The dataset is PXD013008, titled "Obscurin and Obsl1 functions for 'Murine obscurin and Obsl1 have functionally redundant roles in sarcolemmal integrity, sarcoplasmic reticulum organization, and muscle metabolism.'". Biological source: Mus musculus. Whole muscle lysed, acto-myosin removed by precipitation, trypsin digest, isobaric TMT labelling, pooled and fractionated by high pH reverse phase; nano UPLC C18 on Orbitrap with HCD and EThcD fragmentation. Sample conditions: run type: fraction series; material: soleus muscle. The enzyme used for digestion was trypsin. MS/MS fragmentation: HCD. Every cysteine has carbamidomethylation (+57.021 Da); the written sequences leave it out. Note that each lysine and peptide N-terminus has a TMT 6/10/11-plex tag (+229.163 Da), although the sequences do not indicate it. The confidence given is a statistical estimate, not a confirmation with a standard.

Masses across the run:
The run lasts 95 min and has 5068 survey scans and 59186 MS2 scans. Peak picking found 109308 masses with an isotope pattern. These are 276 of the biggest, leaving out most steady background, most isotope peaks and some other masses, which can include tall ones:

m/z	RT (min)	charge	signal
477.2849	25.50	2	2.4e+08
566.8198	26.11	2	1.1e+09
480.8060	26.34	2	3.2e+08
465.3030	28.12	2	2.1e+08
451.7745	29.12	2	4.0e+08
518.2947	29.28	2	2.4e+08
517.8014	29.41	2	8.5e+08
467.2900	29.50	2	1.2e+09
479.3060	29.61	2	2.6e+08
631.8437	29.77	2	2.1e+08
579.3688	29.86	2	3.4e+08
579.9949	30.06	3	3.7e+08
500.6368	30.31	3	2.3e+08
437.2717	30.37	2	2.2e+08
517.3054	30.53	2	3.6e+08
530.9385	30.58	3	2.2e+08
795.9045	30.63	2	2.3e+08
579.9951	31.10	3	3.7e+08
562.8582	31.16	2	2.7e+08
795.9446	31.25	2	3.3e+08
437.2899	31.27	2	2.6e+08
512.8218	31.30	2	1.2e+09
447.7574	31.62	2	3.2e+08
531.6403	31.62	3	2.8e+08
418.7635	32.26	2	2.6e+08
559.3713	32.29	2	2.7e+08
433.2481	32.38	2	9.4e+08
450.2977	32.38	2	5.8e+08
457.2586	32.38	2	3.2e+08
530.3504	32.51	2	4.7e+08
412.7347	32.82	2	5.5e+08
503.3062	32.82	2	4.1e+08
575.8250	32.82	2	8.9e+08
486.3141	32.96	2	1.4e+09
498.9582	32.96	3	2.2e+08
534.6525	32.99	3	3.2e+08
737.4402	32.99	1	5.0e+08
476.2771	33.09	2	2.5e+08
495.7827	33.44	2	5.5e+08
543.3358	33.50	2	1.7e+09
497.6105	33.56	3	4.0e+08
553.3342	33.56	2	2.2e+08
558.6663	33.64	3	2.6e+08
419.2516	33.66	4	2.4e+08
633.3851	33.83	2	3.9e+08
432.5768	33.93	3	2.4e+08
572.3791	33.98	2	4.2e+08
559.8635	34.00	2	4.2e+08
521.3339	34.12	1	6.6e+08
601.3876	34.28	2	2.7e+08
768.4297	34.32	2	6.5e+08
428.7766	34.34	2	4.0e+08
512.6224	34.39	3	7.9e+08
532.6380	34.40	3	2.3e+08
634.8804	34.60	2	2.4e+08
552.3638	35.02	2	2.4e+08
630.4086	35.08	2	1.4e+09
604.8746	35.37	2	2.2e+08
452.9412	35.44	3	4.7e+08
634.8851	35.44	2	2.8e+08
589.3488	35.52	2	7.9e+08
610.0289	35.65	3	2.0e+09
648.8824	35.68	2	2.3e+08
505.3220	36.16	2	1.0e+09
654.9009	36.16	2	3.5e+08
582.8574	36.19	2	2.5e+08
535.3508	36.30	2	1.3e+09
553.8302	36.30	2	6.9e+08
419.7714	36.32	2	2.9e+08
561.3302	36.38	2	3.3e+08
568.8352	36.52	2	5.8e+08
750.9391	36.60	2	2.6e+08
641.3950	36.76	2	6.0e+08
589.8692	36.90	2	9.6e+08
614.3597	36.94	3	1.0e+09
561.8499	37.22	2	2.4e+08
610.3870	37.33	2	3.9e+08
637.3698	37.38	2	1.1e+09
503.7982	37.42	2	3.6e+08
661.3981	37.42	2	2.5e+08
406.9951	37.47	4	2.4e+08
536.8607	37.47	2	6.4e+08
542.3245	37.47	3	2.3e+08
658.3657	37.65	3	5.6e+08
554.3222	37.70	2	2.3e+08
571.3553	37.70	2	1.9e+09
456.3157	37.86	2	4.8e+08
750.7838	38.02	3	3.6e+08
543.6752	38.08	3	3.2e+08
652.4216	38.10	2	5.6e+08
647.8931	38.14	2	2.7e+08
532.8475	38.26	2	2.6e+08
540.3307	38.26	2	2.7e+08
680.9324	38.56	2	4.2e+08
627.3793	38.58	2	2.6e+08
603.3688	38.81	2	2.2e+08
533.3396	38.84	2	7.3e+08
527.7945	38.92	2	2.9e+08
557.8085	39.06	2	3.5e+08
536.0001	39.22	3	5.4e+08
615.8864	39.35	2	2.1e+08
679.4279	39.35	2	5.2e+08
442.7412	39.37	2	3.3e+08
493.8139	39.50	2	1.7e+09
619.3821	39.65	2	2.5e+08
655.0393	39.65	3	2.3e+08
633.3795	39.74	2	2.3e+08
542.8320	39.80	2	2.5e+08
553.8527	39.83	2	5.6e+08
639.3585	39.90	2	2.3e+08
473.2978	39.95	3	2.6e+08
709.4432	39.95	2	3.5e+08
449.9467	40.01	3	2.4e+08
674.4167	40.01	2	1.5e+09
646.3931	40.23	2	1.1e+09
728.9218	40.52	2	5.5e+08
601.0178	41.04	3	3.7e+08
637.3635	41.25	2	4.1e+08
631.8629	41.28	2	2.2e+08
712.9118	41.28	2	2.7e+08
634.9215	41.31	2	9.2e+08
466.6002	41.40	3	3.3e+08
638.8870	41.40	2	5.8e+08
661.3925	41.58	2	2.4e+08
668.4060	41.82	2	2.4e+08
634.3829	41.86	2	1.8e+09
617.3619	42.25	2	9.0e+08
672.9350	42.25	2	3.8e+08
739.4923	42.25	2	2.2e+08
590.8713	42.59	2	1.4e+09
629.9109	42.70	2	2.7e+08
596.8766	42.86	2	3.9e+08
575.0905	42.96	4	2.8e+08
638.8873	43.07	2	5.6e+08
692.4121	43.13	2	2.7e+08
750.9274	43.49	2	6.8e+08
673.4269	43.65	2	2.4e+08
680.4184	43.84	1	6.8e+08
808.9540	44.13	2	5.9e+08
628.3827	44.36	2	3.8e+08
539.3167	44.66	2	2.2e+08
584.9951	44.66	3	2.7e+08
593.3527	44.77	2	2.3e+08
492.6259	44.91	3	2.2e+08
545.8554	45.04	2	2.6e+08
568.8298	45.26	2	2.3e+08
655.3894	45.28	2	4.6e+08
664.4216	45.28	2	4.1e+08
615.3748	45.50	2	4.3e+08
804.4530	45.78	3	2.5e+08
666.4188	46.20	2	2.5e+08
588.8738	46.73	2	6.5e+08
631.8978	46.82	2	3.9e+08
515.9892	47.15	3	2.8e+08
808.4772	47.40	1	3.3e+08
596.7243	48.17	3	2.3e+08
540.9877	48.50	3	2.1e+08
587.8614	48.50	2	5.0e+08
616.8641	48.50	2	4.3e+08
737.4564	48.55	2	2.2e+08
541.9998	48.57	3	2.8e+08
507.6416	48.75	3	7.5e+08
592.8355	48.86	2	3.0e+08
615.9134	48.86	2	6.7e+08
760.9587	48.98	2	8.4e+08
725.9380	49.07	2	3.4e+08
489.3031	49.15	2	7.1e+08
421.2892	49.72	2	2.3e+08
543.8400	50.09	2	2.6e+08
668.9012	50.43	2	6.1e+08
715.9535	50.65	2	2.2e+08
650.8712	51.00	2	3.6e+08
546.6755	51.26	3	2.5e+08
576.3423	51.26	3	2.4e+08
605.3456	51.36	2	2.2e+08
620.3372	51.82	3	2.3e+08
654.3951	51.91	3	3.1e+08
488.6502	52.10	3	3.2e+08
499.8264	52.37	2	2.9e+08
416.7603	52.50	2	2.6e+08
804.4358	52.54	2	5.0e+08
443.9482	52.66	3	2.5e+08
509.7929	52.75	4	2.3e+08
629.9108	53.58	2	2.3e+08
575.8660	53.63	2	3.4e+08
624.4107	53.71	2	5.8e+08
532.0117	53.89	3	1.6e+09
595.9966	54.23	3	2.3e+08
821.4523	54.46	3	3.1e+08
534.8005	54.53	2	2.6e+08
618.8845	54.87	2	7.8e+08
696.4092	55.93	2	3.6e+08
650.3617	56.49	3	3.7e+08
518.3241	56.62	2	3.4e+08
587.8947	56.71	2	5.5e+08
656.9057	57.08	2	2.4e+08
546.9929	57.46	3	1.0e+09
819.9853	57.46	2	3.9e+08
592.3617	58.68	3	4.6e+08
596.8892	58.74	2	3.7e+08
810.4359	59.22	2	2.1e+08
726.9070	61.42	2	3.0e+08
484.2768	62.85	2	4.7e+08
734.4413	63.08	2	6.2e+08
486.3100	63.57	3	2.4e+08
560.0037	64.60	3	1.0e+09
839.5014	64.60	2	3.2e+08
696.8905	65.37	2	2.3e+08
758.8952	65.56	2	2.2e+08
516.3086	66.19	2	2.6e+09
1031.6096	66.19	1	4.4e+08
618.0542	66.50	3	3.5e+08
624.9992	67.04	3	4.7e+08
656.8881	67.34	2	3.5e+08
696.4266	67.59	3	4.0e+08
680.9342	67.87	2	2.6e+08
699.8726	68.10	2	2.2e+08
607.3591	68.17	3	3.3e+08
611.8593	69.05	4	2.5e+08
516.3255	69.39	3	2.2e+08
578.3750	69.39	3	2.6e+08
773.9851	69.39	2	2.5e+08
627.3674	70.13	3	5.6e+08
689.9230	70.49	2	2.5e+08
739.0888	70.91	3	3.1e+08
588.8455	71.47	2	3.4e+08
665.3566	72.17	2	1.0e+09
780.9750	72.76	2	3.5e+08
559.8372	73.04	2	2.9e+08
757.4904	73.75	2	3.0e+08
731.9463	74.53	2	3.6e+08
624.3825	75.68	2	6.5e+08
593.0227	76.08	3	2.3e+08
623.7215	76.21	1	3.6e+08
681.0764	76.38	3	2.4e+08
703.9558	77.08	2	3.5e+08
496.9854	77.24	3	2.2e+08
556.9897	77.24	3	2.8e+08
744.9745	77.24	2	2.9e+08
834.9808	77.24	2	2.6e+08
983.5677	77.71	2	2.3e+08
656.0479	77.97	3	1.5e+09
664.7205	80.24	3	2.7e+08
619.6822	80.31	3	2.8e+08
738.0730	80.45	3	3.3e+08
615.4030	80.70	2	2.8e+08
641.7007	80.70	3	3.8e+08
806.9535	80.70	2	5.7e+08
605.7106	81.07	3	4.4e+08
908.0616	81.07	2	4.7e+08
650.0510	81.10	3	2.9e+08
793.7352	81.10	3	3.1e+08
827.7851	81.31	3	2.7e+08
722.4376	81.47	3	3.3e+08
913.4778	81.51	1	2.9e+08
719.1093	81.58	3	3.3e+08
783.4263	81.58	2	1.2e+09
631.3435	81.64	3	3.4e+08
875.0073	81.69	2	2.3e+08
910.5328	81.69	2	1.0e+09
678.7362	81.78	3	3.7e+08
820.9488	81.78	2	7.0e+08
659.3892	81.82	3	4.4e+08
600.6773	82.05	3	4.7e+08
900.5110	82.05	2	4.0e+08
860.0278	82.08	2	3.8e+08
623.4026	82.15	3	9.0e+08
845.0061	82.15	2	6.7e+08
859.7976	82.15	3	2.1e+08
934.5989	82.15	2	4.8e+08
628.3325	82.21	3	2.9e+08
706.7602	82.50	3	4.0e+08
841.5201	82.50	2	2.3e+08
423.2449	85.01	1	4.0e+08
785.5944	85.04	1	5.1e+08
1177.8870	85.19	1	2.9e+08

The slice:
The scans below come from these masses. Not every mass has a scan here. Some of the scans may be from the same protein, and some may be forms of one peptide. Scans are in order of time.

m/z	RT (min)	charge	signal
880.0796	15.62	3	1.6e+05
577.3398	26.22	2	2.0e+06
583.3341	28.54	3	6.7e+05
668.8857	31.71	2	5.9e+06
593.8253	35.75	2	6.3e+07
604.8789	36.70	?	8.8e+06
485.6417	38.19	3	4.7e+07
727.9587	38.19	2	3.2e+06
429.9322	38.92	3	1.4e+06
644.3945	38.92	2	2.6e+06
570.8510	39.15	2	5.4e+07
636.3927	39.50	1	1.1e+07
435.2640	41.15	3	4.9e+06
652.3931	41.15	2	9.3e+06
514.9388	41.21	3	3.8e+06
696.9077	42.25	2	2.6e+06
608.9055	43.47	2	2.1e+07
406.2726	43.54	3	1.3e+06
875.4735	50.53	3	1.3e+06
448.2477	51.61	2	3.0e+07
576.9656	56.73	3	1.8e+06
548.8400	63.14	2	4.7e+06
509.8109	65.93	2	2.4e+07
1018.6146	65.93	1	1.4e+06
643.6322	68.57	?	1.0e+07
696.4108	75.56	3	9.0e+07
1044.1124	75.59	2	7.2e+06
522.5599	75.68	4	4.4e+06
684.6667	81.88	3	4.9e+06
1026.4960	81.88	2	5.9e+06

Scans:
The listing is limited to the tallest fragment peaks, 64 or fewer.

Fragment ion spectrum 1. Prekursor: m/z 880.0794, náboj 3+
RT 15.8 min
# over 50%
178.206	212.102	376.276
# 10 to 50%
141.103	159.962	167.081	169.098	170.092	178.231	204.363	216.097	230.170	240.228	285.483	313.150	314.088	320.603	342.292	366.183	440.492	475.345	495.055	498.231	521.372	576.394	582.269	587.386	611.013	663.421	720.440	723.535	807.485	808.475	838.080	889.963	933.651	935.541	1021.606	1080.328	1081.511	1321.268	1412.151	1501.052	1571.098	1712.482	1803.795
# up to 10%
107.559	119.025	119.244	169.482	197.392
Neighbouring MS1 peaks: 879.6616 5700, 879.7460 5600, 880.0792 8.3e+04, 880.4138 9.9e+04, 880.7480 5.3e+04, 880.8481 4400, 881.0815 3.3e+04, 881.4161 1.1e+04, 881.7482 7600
Ions assigned: none
Interpretation: unidentified

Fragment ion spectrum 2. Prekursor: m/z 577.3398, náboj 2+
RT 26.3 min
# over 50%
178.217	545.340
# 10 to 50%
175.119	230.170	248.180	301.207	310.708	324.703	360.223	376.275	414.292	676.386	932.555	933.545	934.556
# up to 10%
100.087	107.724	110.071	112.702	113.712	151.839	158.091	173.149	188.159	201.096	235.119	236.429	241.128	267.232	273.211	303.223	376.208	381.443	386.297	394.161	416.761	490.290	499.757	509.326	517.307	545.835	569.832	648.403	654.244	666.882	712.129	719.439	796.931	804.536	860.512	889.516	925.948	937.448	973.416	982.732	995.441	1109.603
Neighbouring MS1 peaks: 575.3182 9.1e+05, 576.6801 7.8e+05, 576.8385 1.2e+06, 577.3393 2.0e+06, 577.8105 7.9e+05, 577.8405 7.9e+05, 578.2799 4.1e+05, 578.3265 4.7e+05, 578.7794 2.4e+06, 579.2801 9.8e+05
Ions assigned:
* 110.071 = imm(H)
* 158.091 = y1-NH3
* 175.119 = y1
* 230.170 = cleaved tag
* 273.211 = a1
* 301.207 = b1
* 324.703 = b4 2+
* 360.223 = b5 2+
* 386.297 = a2
* 414.292 = b2
* 416.761 = b6 2+
* 490.290 = b7 2+
* 545.340 = prec-CH4SO 2+
* 648.403 = b4
* 676.386 = y6-CH4SO
* 719.439 = b5
Interpretation: ALPHAIM(ox)R
How sure: almost certain
Next best: none
Source protein: Actin, alpha skeletal muscle (Acta1, P68134) (or a close relative)

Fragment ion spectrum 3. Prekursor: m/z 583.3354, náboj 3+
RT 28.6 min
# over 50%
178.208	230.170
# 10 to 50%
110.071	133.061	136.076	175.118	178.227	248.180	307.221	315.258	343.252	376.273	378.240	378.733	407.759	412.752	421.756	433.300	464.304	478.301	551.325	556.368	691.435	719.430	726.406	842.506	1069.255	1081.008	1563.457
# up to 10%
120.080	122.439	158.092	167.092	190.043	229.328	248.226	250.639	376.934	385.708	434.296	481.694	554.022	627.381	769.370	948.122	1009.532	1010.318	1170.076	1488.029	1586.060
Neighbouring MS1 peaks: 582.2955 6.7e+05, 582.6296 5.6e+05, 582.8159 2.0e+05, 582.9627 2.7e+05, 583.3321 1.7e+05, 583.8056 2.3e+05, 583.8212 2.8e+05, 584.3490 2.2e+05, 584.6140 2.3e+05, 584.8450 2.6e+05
Ions assigned: none
Interpretation: no reliable match

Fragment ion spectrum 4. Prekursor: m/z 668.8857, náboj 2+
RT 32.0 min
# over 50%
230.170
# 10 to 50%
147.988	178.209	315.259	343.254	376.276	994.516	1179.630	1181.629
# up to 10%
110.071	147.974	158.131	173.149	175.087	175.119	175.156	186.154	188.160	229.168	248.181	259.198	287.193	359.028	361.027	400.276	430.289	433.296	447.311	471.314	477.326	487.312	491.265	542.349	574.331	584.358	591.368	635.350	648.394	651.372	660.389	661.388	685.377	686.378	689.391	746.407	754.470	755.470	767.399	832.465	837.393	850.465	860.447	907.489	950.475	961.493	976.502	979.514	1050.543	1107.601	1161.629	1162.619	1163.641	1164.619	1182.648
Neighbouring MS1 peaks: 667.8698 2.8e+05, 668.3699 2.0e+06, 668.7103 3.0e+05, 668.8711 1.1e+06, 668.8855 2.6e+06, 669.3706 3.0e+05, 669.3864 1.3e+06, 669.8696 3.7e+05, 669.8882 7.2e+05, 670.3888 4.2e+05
Ions assigned:
* 230.170 = cleaved tag
* 315.259 = a1
* 343.254 = b1
* 376.276 = y1
* 430.289 = b2
* 433.296 = y2
* 487.312 = b3
* 574.331 = b4
* 746.407 = y5-NH3
* 832.465 = y6-H2O
* 850.465 = y6
* 907.489 = y7
* 961.493 = b8
* 976.502 = y8-H2O
* 994.516 = y8
Interpretation: LSGSWGSGK
How sure: almost certain
Next best: none
Source protein: Leucine-rich repeats and IQ motif containing 1 (Lrriq1, A0A1W2P7G0)

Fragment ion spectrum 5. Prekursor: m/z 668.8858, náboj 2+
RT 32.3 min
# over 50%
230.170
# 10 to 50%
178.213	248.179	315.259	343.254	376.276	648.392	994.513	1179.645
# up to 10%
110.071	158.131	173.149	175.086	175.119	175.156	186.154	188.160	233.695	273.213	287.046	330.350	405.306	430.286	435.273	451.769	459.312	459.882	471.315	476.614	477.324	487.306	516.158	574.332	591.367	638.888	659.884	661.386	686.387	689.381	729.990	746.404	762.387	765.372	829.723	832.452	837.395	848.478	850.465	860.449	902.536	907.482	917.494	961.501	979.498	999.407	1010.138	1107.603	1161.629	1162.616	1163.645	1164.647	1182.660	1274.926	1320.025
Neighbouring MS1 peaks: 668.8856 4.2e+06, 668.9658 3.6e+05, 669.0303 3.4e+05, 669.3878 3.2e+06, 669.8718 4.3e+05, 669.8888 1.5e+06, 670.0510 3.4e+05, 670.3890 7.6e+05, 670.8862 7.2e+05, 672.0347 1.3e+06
Same precursor as scan 4 and at about the same time. Recurring here: that scan's b2, b3, b4, b8, y1, y6, y7 and y8.
Ions assigned:
* 230.170 = cleaved tag
* 315.259 = a1
* 343.254 = b1
* 376.276 = y1
* 430.286 = b2
* 459.312 = a3
* 487.306 = b3
* 574.332 = b4
* 659.884 = prec-H2O 2+
* 746.404 = y5-NH3
* 832.452 = y6-H2O
* 850.465 = y6
* 907.482 = y7
* 961.501 = b8
* 994.513 = y8
Interpretation: LSGSWGSGK
How sure: almost certain
Next best: none
Source protein: Leucine-rich repeats and IQ motif containing 1 (Lrriq1, A0A1W2P7G0)

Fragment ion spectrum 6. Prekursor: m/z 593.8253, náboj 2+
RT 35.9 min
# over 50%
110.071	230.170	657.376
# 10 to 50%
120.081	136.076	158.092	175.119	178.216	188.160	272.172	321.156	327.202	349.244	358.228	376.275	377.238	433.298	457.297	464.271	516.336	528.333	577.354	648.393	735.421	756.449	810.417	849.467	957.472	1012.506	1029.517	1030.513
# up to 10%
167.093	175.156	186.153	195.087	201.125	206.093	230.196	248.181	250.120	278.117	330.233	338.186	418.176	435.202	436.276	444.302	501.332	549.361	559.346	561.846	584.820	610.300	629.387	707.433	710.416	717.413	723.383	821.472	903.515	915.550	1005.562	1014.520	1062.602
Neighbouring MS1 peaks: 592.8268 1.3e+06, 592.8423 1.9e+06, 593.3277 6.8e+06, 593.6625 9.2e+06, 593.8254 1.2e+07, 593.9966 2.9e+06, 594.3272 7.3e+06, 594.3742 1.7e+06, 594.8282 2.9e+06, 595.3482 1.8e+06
Ions assigned:
* 120.081 = imm(F)
* 136.076 = imm(Y)
* 158.092 = y1-NH3
* 175.119 = y1
* 230.170 = cleaved tag
* 321.156 = y2-NH3
* 338.186 = y2
* 349.244 = a1
* 377.238 = b1
* 435.202 = y3-NH3
* 436.276 = a2
* 464.271 = b2
* 549.361 = a3
* 559.346 = b3-H2O
* 577.354 = b3
* 584.820 = prec-H2O 2+
* 610.300 = y5
* 648.393 = b4
* 707.433 = a5
* 717.413 = b5-H2O
* 723.383 = y6
* 735.421 = b5
* 810.417 = y7
* 821.472 = a6
* 849.467 = b6
Interpretation: FSIASNYR
How sure: almost certain
Next best: none
Source protein: Serine protease inhibitor A3K (Serpina3k, P07759)

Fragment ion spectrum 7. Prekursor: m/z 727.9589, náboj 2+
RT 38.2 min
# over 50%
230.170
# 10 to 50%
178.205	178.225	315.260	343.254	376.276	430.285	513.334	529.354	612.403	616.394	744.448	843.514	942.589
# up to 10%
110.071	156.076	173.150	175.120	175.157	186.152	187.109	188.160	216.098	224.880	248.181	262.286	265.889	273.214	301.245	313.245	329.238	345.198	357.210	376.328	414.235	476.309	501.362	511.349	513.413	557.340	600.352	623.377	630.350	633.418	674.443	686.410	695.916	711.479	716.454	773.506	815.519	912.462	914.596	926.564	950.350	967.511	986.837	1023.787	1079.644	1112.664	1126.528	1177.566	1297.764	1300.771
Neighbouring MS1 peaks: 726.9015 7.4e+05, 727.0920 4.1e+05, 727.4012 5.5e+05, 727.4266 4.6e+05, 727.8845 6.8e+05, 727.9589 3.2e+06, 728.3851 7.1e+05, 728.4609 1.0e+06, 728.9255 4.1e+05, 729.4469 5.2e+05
Ions assigned:
* 110.071 = imm(H)
* 187.109 = internal SV
* 216.098 = internal SQ
* 230.170 = cleaved tag
* 315.260 = a1
* 343.254 = b1
* 376.276 = y1
* 414.235 = internal VSQV
* 430.285 = b2
* 501.362 = a3
* 511.349 = b3-H2O
* 513.334 = y2
* 529.354 = b3
* 612.403 = y3
* 616.394 = b4
* 711.479 = y4
* 716.454 = a5
* 744.448 = b5
* 815.519 = a6
* 843.514 = b6
* 926.564 = y6
* 942.589 = b7
* 1079.644 = b8
* 1112.664 = y8
Interpretation: LSVSQVVHK
How sure: almost certain
Next best: none
Source protein: Serine protease inhibitor A3K (Serpina3k, P07759) (or a close relative)

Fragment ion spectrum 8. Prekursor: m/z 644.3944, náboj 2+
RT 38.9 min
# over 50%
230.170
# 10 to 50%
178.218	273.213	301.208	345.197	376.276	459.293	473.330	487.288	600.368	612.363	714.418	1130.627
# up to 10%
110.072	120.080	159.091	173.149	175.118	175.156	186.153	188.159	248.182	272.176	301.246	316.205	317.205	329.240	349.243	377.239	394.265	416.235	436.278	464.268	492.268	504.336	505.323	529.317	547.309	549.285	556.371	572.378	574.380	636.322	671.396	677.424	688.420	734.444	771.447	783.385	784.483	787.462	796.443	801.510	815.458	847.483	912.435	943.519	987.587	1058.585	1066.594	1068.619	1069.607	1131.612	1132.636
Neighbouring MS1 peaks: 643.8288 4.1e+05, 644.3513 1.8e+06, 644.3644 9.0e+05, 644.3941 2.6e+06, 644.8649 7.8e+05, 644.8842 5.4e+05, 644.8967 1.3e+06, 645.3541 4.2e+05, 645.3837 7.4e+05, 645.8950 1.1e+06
Ions assigned:
* 159.091 = imm(W)
* 230.170 = cleaved tag
* 273.213 = a1
* 301.208 = b1
* 376.276 = y1
* 459.293 = a2
* 473.330 = y2
* 487.288 = b2
* 556.371 = y3-H2O
* 572.378 = a3
* 574.380 = y3
* 600.368 = b3
* 671.396 = y4-NH3
* 688.420 = y4
* 714.418 = b4
* 784.483 = y5-NH3
* 801.510 = y5
* 815.458 = b5
* 987.587 = y6
Interpretation: AWINTPK
How sure: almost certain
Next best: none
Source protein: Peroxiredoxin-1 (Prdx1, P35700)

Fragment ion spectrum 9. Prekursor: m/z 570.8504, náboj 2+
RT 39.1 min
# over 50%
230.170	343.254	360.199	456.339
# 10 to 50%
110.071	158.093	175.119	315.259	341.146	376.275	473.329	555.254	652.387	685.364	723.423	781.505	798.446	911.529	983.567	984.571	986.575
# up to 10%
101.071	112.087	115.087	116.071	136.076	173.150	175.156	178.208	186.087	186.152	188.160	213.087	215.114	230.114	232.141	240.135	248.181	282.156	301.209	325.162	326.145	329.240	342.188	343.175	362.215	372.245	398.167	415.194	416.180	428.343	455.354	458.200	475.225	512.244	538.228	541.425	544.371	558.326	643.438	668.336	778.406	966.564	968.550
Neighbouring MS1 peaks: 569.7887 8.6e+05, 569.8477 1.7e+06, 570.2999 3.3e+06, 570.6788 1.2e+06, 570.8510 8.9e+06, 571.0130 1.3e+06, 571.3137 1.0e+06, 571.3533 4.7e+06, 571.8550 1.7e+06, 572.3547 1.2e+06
Ions assigned:
* 101.071 = imm(Q)
* 112.087 = imm(R-NH3)
* 158.093 = y1-NH3
* 175.119 = y1
* 186.087 = internal QG
* 213.087 = internal PD
* 215.114 = y2-NH3
* 230.170 = cleaved tag
* 232.141 = y2
* 315.259 = a1
* 341.146 = internal PDQ
* 342.188 = y3-H2O
* 343.175 = y3-NH3
* 343.254 = b1
* 360.199 = y3
* 398.167 = internal PDQG
* 428.343 = a2
* 456.339 = b2
* 458.200 = y4-NH3
* 475.225 = y4
* 541.425 = a3
* 555.254 = y5-NH3
* 668.336 = y6-NH3
* 685.364 = y6
* 781.505 = b5
* 798.446 = y7
Interpretation: LILPDQGR
How sure: almost certain
Next best: none
Source protein: Serine protease inhibitor A3K (Serpina3k, P07759)

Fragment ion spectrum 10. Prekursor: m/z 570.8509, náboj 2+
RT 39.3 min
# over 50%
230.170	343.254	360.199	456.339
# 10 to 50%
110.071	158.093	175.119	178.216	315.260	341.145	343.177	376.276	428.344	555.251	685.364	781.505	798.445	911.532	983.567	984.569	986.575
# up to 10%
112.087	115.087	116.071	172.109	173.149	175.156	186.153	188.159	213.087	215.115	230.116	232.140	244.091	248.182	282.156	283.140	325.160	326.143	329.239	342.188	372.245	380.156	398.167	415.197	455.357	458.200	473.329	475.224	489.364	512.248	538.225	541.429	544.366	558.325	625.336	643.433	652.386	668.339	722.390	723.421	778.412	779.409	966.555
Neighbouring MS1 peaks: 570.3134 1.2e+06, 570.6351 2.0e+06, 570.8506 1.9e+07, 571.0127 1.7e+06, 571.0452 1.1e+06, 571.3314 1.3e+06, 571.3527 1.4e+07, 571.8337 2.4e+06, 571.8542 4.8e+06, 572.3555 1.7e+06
The same precursor as scan 9 and at about the same time. The peaks in common include that scan's b2, b5, y1, y2, y3, y4, y6 and y7.
Ions assigned:
* 112.087 = imm(R-NH3)
* 158.093 = y1-NH3
* 175.119 = y1
* 213.087 = internal PD
* 215.115 = y2-NH3
* 230.170 = cleaved tag
* 232.140 = y2
* 244.091 = internal DQ
* 315.260 = a1
* 341.145 = internal PDQ
* 342.188 = y3-H2O
* 343.254 = b1
* 360.199 = y3
* 398.167 = internal PDQG
* 428.344 = a2
* 456.339 = b2
* 458.200 = y4-NH3
* 475.224 = y4
* 541.429 = a3
* 555.251 = y5-NH3
* 668.339 = y6-NH3
* 685.364 = y6
* 781.505 = b5
* 798.445 = y7
Interpretation: LILPDQGR
How sure: almost certain
Next best: none
Source protein: Serine protease inhibitor A3K (Serpina3k, P07759)

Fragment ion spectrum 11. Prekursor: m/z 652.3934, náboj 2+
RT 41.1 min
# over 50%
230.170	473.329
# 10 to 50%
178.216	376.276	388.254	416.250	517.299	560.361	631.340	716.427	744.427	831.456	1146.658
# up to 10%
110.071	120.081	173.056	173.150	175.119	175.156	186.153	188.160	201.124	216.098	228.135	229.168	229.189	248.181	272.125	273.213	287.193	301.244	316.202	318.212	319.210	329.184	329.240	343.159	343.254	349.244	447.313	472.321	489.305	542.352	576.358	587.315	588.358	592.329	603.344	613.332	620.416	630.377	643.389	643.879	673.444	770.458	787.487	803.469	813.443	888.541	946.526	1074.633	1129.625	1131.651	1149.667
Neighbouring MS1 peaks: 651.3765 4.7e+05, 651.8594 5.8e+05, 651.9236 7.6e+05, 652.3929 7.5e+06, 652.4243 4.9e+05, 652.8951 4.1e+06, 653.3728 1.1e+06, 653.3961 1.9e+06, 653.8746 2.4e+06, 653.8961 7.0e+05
Ions assigned:
* 201.124 = internal LS
* 216.098 = internal TN
* 228.135 = internal NL
* 230.170 = cleaved tag
* 329.184 = internal TNL
* 376.276 = y1
* 388.254 = a1
* 416.250 = b1
* 473.329 = y2
* 489.305 = a2
* 517.299 = b2
* 542.352 = y3-H2O
* 560.361 = y3
* 603.344 = a3
* 613.332 = b3-H2O
* 631.340 = b3
* 643.389 = prec-H2O 2+
* 643.879 = prec-NH3 2+
* 673.444 = y4
* 716.427 = a4
* 744.427 = b4
* 770.458 = y5-NH3
* 787.487 = y5
* 813.443 = b5-H2O
* 831.456 = b5
* 888.541 = y6
Interpretation: WTNLSPK
How sure: almost certain
Next best: none
Source protein: Superoxide dismutase [Mn], mitochondrial (Sod2, P09671)

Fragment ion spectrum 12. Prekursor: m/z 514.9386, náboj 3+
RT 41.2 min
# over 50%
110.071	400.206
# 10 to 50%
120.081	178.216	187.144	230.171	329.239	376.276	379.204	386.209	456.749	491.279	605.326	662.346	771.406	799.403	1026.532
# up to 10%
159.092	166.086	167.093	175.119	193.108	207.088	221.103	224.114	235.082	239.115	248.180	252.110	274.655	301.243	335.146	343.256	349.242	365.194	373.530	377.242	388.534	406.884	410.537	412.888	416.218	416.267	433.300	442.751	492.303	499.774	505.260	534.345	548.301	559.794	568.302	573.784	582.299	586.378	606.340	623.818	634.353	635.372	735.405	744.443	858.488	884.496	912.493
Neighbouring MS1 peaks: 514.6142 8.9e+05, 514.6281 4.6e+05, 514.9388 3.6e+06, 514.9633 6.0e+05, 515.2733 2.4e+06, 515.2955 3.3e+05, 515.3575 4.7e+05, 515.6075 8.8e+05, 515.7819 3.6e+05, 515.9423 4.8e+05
Ions assigned:
* 110.071 = imm(H)
* 120.081 = imm(F)
* 166.086 = y1
* 221.103 = internal HT-H2O
* 224.114 = internal NH-CO
* 230.171 = cleaved tag
* 239.115 = internal HT
* 252.110 = internal NH
* 349.242 = a1
* 365.194 = internal HIN
* 377.242 = b1
* 400.206 = b6 2+
* 456.749 = b7 2+
* 491.279 = b2
* 505.260 = b8-NH3 2+
* 548.301 = b3
* 573.784 = b9-NH3 2+
* 582.299 = b9 2+
* 605.326 = b4
* 623.818 = b10-H2O 2+
* 634.353 = a5
* 662.346 = b5
* 771.406 = a6
* 799.403 = b6
* 884.496 = a7
* 912.493 = b7
* 1026.532 = b8
Interpretation: FNGGGHINHTIF
How sure: almost certain
Next best: none
Source protein: Superoxide dismutase [Mn], mitochondrial (Sod2, P09671)

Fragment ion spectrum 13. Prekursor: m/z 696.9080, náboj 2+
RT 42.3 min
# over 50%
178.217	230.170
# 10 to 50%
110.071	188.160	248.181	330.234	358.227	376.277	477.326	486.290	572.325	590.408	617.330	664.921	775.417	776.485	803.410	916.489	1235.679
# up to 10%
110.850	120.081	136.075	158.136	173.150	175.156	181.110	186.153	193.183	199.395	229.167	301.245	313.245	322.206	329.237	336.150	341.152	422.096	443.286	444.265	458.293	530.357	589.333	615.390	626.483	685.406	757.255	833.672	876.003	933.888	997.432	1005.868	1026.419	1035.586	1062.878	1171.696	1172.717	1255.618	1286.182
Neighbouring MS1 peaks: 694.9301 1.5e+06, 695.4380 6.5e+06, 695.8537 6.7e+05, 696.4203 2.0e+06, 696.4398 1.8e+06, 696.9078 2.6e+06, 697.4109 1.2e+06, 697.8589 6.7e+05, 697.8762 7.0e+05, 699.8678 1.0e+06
Ions assigned:
* 230.170 = cleaved tag
* 330.234 = a1
* 358.227 = b1
* 376.277 = y1
* 458.293 = a2
* 477.326 = y2
* 486.290 = b2
* 589.333 = a3
* 590.408 = y3
* 617.330 = b3
* 775.417 = a4
* 776.485 = y4
* 803.410 = b4
* 916.489 = b5
* 1035.586 = y6
Interpretation: QQMWITK
How sure: almost certain
Next best: none
Source protein: Actin, alpha skeletal muscle (Acta1, P68134)

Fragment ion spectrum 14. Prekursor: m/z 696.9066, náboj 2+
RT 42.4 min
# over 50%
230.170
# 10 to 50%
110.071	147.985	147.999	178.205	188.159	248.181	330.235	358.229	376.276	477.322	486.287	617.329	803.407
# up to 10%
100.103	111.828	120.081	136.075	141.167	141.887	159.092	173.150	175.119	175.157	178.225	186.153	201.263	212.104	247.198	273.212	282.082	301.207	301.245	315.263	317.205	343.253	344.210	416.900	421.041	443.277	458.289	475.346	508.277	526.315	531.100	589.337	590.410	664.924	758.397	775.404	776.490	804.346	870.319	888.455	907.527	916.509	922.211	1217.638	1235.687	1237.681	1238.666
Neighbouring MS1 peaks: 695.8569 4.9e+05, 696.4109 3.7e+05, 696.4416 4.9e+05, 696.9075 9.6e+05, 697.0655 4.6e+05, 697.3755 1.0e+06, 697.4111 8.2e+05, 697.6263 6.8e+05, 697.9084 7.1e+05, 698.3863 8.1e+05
The same precursor as scan 13 and at about the same time. Shared peaks include that scan's b1, b2, b3, b4, y1, y2, y3 and y4.
Ions assigned:
* 159.092 = imm(W)
* 230.170 = cleaved tag
* 330.235 = a1
* 358.229 = b1
* 376.276 = y1
* 458.289 = a2
* 477.322 = y2
* 486.287 = b2
* 589.337 = a3
* 590.410 = y3
* 617.329 = b3
* 776.490 = y4
* 803.407 = b4
* 907.527 = y5
Interpretation: QQMWITK
How sure: almost certain
Next best: none
Source protein: Actin, alpha skeletal muscle (Acta1, P68134)

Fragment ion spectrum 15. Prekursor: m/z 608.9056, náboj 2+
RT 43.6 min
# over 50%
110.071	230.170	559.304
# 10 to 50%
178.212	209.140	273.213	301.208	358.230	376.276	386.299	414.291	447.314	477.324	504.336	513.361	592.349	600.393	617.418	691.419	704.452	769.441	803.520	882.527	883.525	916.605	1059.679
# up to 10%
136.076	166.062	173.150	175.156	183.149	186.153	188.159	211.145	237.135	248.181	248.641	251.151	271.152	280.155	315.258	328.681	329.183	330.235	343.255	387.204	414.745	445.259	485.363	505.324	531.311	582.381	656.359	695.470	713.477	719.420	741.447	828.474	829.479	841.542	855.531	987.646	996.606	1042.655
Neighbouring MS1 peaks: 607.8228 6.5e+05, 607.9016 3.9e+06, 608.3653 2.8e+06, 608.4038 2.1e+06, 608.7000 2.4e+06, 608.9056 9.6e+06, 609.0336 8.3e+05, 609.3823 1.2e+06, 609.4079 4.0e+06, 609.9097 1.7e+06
Ions assigned:
* 230.170 = cleaved tag
* 273.213 = a1
* 301.208 = b1
* 329.183 = internal SLGA
* 376.276 = y1
* 386.299 = a2
* 414.291 = b2
* 447.314 = y2
* 485.363 = a3
* 504.336 = y3
* 513.361 = b3
* 582.381 = b4-H2O
* 600.393 = b4
* 617.418 = y4
* 695.470 = b5-H2O
* 704.452 = y5
* 713.477 = b5
* 803.520 = y6
* 841.542 = b7
* 916.605 = y7
Interpretation: ALVSLGAK
How sure: highly likely
Next best: AIVSLGAK, less likely
Source protein: Serine protease inhibitor A3K (Serpina3k, P07759) (or a close relative)

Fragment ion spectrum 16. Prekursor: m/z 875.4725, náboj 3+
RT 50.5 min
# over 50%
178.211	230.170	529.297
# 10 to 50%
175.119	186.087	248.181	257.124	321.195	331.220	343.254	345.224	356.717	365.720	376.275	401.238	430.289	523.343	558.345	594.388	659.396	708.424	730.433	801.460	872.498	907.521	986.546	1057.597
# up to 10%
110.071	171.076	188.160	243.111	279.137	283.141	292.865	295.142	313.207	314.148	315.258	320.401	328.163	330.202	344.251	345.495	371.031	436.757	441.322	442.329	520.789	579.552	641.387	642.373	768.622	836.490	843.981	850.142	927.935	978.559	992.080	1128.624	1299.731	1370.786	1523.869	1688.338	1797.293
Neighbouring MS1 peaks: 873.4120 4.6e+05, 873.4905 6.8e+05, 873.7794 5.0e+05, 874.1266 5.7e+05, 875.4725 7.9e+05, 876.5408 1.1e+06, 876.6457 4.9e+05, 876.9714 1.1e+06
Ions assigned:
* 230.170 = cleaved tag
* 257.124 = internal AAN
* 314.148 = internal AQN
* 328.163 = internal AAAN
* 331.220 = b1
* 376.275 = y1
* 430.289 = b2
* 523.343 = y2
* 558.345 = b3
* 594.388 = y3
* 641.387 = b4-H2O
* 642.373 = b4-NH3
* 659.396 = b4
* 708.424 = y4
* 730.433 = b5
* 801.460 = b6
* 836.490 = y5
* 872.498 = b7
* 907.521 = y6
* 978.559 = y7
* 986.546 = b8
* 1057.597 = b9
* 1128.624 = b10
Interpretation: TVQTAAANAASTAATSAAQNAFK
How sure: almost certain
Next best: none
Source protein: Secretory carrier-associated membrane protein 1 (Scamp1, Q8K021)

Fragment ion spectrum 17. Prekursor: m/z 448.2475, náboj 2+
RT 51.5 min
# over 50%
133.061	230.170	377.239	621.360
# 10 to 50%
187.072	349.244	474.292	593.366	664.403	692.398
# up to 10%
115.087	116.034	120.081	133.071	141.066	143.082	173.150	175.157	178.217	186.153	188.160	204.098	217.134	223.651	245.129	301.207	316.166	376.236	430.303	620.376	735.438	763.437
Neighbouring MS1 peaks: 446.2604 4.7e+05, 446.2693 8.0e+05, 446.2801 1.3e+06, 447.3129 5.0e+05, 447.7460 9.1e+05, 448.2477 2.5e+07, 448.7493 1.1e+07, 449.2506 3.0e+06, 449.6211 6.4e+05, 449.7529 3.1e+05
Ions assigned: none
Interpretation: no reliable match

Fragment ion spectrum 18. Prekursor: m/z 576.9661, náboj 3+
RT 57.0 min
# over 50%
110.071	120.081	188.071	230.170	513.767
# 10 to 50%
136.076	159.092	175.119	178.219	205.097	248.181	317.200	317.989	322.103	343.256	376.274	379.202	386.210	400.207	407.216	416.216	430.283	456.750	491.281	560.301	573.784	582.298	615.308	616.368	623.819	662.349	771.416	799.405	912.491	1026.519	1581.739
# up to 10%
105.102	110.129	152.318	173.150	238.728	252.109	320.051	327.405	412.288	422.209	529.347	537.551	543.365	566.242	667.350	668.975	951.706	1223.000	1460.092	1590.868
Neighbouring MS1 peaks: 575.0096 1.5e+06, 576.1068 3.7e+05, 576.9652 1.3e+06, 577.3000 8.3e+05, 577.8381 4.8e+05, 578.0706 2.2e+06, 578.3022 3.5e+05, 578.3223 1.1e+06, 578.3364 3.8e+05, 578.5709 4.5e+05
Relative to scan 12, this peptide measures about 186.08 Da heavier. Recurring here: scan 12's b2, b5, b6, b6 2+, b7, b7 2+ and b9 2+.
Ions assigned:
* 110.071 = imm(H)
* 120.081 = imm(F)
* 159.092 = imm(W)
* 205.097 = y1
* 230.170 = cleaved tag
* 252.109 = internal NH
* 400.207 = b6 2+
* 456.750 = b7 2+
* 491.281 = b2
* 513.767 = b8 2+
* 573.784 = b9-NH3 2+
* 582.298 = b9 2+
* 623.819 = b10-H2O 2+
* 662.349 = b5
* 771.416 = a6
* 799.405 = b6
* 912.491 = b7
Interpretation: FNGGGHINHTIFW
How sure: almost certain
Next best: none
Source protein: Superoxide dismutase [Mn], mitochondrial (Sod2, P09671)

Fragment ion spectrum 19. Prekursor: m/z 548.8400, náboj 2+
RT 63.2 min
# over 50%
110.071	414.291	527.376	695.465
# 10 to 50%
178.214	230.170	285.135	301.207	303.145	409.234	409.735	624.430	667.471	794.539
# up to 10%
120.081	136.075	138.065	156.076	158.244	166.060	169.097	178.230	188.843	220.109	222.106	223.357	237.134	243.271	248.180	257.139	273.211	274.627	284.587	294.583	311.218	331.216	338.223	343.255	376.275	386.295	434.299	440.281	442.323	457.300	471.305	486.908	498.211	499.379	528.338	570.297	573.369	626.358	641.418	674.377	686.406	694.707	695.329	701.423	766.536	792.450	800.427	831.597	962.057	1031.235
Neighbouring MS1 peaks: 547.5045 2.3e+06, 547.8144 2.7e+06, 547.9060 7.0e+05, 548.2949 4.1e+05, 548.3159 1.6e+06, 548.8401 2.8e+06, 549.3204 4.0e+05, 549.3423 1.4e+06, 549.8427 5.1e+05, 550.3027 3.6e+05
Ions assigned:
* 110.071 = imm(H)
* 120.081 = imm(F)
* 169.097 = internal PA
* 230.170 = cleaved tag
* 237.134 = y4 2+
* 273.211 = a1
* 285.135 = y2-H2O
* 301.207 = b1
* 303.145 = y2
* 386.295 = a2
* 414.291 = b2
* 457.300 = b7-H2O 2+
* 499.379 = a3
* 527.376 = b3
* 570.297 = y5
* 624.430 = b4
* 667.471 = a5
* 695.465 = b5
* 766.536 = a6
* 794.539 = b6
Interpretation: AILPAVHF
How sure: highly likely
Next best: none
Source protein: Serine protease inhibitor A3K (Serpina3k, P07759)

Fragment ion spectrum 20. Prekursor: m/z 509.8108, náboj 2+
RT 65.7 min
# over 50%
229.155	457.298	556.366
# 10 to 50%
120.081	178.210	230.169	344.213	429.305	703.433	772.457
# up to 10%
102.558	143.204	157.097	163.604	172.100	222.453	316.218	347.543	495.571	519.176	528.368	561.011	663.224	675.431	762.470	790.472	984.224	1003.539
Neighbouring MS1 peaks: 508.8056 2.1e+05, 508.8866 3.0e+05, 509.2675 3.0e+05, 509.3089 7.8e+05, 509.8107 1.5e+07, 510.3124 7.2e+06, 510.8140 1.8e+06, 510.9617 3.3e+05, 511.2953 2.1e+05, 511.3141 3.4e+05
Ions assigned:
* 120.081 = imm(F)
* 229.155 = y2
* 230.169 = cleaved tag
* 316.218 = a1
* 344.213 = b1
* 429.305 = a2
* 457.298 = b2
* 528.368 = a3
* 556.366 = b3
* 703.433 = b4
* 762.470 = a5
* 772.457 = b5-H2O
* 790.472 = b5
Interpretation: NIVFSPL
How sure: highly likely
Next best: none
Source protein: Serine protease inhibitor A3K (Serpina3k, P07759) (or a close relative)

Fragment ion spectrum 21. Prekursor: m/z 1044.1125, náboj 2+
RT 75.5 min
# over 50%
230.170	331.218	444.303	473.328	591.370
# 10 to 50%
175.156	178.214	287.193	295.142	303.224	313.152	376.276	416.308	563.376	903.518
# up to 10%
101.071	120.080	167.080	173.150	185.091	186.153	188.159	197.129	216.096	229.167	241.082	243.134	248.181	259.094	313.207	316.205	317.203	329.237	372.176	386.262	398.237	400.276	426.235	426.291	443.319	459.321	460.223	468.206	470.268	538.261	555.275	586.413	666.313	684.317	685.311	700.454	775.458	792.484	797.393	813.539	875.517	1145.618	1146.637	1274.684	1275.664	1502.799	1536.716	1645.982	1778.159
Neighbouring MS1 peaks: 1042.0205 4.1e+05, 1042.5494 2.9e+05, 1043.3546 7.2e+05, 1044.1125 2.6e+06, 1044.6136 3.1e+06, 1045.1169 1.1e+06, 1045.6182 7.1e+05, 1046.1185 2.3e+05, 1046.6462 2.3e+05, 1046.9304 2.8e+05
Ions assigned:
* 101.071 = imm(Q)
* 120.080 = imm(F)
* 167.080 = internal PS-H2O
* 185.091 = internal PS
* 216.096 = internal SQ
* 230.170 = cleaved tag
* 241.082 = internal EE-H2O
* 243.134 = internal IE
* 259.094 = internal EE
* 295.142 = internal PSQ-H2O
* 303.224 = a1
* 313.152 = internal PSQ
* 331.218 = b1
* 372.176 = internal IEE
* 376.276 = y1
* 416.308 = a2
* 426.235 = internal PSQI
* 426.291 = b2-H2O
* 444.303 = b2
* 473.328 = y2
* 555.275 = internal PSQIE
* 563.376 = a3
* 586.413 = y3
* 591.370 = b3
* 684.317 = internal PSQIEE
* 700.454 = y4
* 775.458 = b5
* 813.539 = y5
* 875.517 = a6
* 903.518 = b6
* 1274.684 = b9
Interpretation: TLFPSQIEELNLPK
How sure: almost certain
Next best: none
Source protein: Serine protease inhibitor A3K (Serpina3k, P07759)

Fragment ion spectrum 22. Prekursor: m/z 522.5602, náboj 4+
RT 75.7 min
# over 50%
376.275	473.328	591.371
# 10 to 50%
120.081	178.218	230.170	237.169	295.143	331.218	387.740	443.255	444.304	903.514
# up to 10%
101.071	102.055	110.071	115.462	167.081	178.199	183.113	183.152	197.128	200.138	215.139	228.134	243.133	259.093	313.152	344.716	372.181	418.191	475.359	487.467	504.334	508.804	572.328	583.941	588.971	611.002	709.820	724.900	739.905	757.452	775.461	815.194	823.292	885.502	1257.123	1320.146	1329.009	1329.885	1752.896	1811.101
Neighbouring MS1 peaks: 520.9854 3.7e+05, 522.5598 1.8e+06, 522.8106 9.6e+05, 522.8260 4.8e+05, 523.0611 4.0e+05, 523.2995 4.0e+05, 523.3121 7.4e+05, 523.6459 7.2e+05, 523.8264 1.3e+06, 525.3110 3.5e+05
Same neutral mass as scan 21, at another charge and at about the same time. The peaks in common include scan 21's b1, b2, b3, b5, b6, y1 and y2.
Ions assigned:
* 101.071 = imm(Q)
* 102.055 = imm(E)
* 120.081 = imm(F)
* 200.138 = internal LN-CO
* 215.139 = internal IE-CO
* 228.134 = internal LN
* 230.170 = cleaved tag
* 237.169 = y2 2+
* 243.133 = internal IE
* 259.093 = internal EE
* 295.143 = internal PSQ-H2O
* 313.152 = internal PSQ
* 331.218 = b1
* 376.275 = y1
* 444.304 = b2
* 473.328 = y2
* 591.371 = b3
* 757.452 = b5-H2O
* 775.461 = b5
* 885.502 = b6-H2O
* 903.514 = b6
Interpretation: TLFPSQIEELNLPK
How sure: almost certain
Next best: none
Source protein: Serine protease inhibitor A3K (Serpina3k, P07759)

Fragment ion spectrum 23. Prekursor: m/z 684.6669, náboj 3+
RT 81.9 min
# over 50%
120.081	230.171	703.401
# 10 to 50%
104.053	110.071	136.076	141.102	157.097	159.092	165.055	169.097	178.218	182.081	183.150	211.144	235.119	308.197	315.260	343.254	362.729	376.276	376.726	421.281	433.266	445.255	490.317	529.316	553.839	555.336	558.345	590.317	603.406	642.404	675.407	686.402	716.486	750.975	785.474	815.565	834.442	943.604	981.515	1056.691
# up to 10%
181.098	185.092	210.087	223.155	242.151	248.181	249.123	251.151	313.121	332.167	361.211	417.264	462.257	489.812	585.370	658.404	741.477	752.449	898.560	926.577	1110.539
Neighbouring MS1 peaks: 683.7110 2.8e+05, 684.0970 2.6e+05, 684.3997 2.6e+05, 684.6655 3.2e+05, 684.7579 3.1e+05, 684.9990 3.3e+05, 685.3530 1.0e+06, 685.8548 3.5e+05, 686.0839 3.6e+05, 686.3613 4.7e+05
Ions assigned:
* 104.053 = imm(M)
* 120.081 = imm(F)
* 136.076 = imm(Y)
* 182.081 = y1
* 230.171 = cleaved tag
* 313.121 = y2
* 361.211 = b1
* 462.257 = b2
* 590.317 = b3
* 675.407 = a4
* 703.401 = b4
* 834.442 = b5
* 981.515 = b6
* 1110.539 = b7
Interpretation: MTQIMFETFNVPAMY
How sure: almost certain
Next best: none
Source protein: Actin, alpha skeletal muscle (Acta1, P68134) (or a close relative)

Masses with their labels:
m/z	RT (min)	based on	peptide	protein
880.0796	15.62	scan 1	not assigned	-
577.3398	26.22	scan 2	ALPHAIM(ox)R	Acta1 (or a close relative)
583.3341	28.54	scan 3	not assigned	-
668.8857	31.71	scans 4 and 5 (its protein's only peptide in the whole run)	LSGSWGSGK	Lrriq1 (rests on one peptide)
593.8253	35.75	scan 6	FSIASNYR	Serpina3k
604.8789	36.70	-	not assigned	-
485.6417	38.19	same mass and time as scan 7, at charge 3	LSVSQVVHK	Serpina3k (or a close relative)
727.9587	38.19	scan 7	LSVSQVVHK	Serpina3k (or a close relative)
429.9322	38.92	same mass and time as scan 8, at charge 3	AWINTPK	Prdx1
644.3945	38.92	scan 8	AWINTPK	Prdx1
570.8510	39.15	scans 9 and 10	LILPDQGR	Serpina3k
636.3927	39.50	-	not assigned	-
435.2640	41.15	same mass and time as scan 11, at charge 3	WTNLSPK	Sod2
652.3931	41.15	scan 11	WTNLSPK	Sod2
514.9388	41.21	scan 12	FNGGGHINHTIF	Sod2
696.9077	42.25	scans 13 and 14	QQMWITK	Acta1
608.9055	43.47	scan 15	ALVSLGAK	Serpina3k (or a close relative)
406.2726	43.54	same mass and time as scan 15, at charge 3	ALVSLGAK	Serpina3k (or a close relative)
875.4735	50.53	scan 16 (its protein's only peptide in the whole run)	TVQTAAANAASTAATSAAQNAFK	Scamp1 (rests on one peptide)
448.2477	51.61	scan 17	not assigned	-
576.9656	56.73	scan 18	FNGGGHINHTIFW	Sod2
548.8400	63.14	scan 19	AILPAVHF	Serpina3k
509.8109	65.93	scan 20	NIVFSPL	Serpina3k (or a close relative)
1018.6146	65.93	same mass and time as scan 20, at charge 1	NIVFSPL	Serpina3k (or a close relative)
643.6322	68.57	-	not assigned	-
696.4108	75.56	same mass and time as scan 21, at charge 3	TLFPSQIEELNLPK	Serpina3k
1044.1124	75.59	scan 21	TLFPSQIEELNLPK	Serpina3k
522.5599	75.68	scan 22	TLFPSQIEELNLPK	Serpina3k
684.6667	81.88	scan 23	MTQIMFETFNVPAMY	Acta1 (or a close relative)
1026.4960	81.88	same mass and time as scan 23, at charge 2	MTQIMFETFNVPAMY	Acta1 (or a close relative)

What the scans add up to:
- Scans 2, 13, 14 and 23: 3 peptides of Actin, alpha skeletal muscle (Acta1, P68134). These scans cover residues 121-135, 172-179 and 355-361 of its 377 residues. 2 of the peptides could also come from a close relative.
- Scans 6, 7, 9, 10, 15, 19, 20, 21 and 22: 7 peptides of Serine protease inhibitor A3K (Serpina3k, P07759). These scans cover residues 71-77, 84-91, 275-282, 301-322, 352-360 and 385-392 of its 418 residues. 3 of the peptides could also come from a close relative.
- Scans 11, 12 and 18: 3 peptides of Superoxide dismutase [Mn], mitochondrial (Sod2, P09671). These scans cover residues 90-108 of its 222 residues.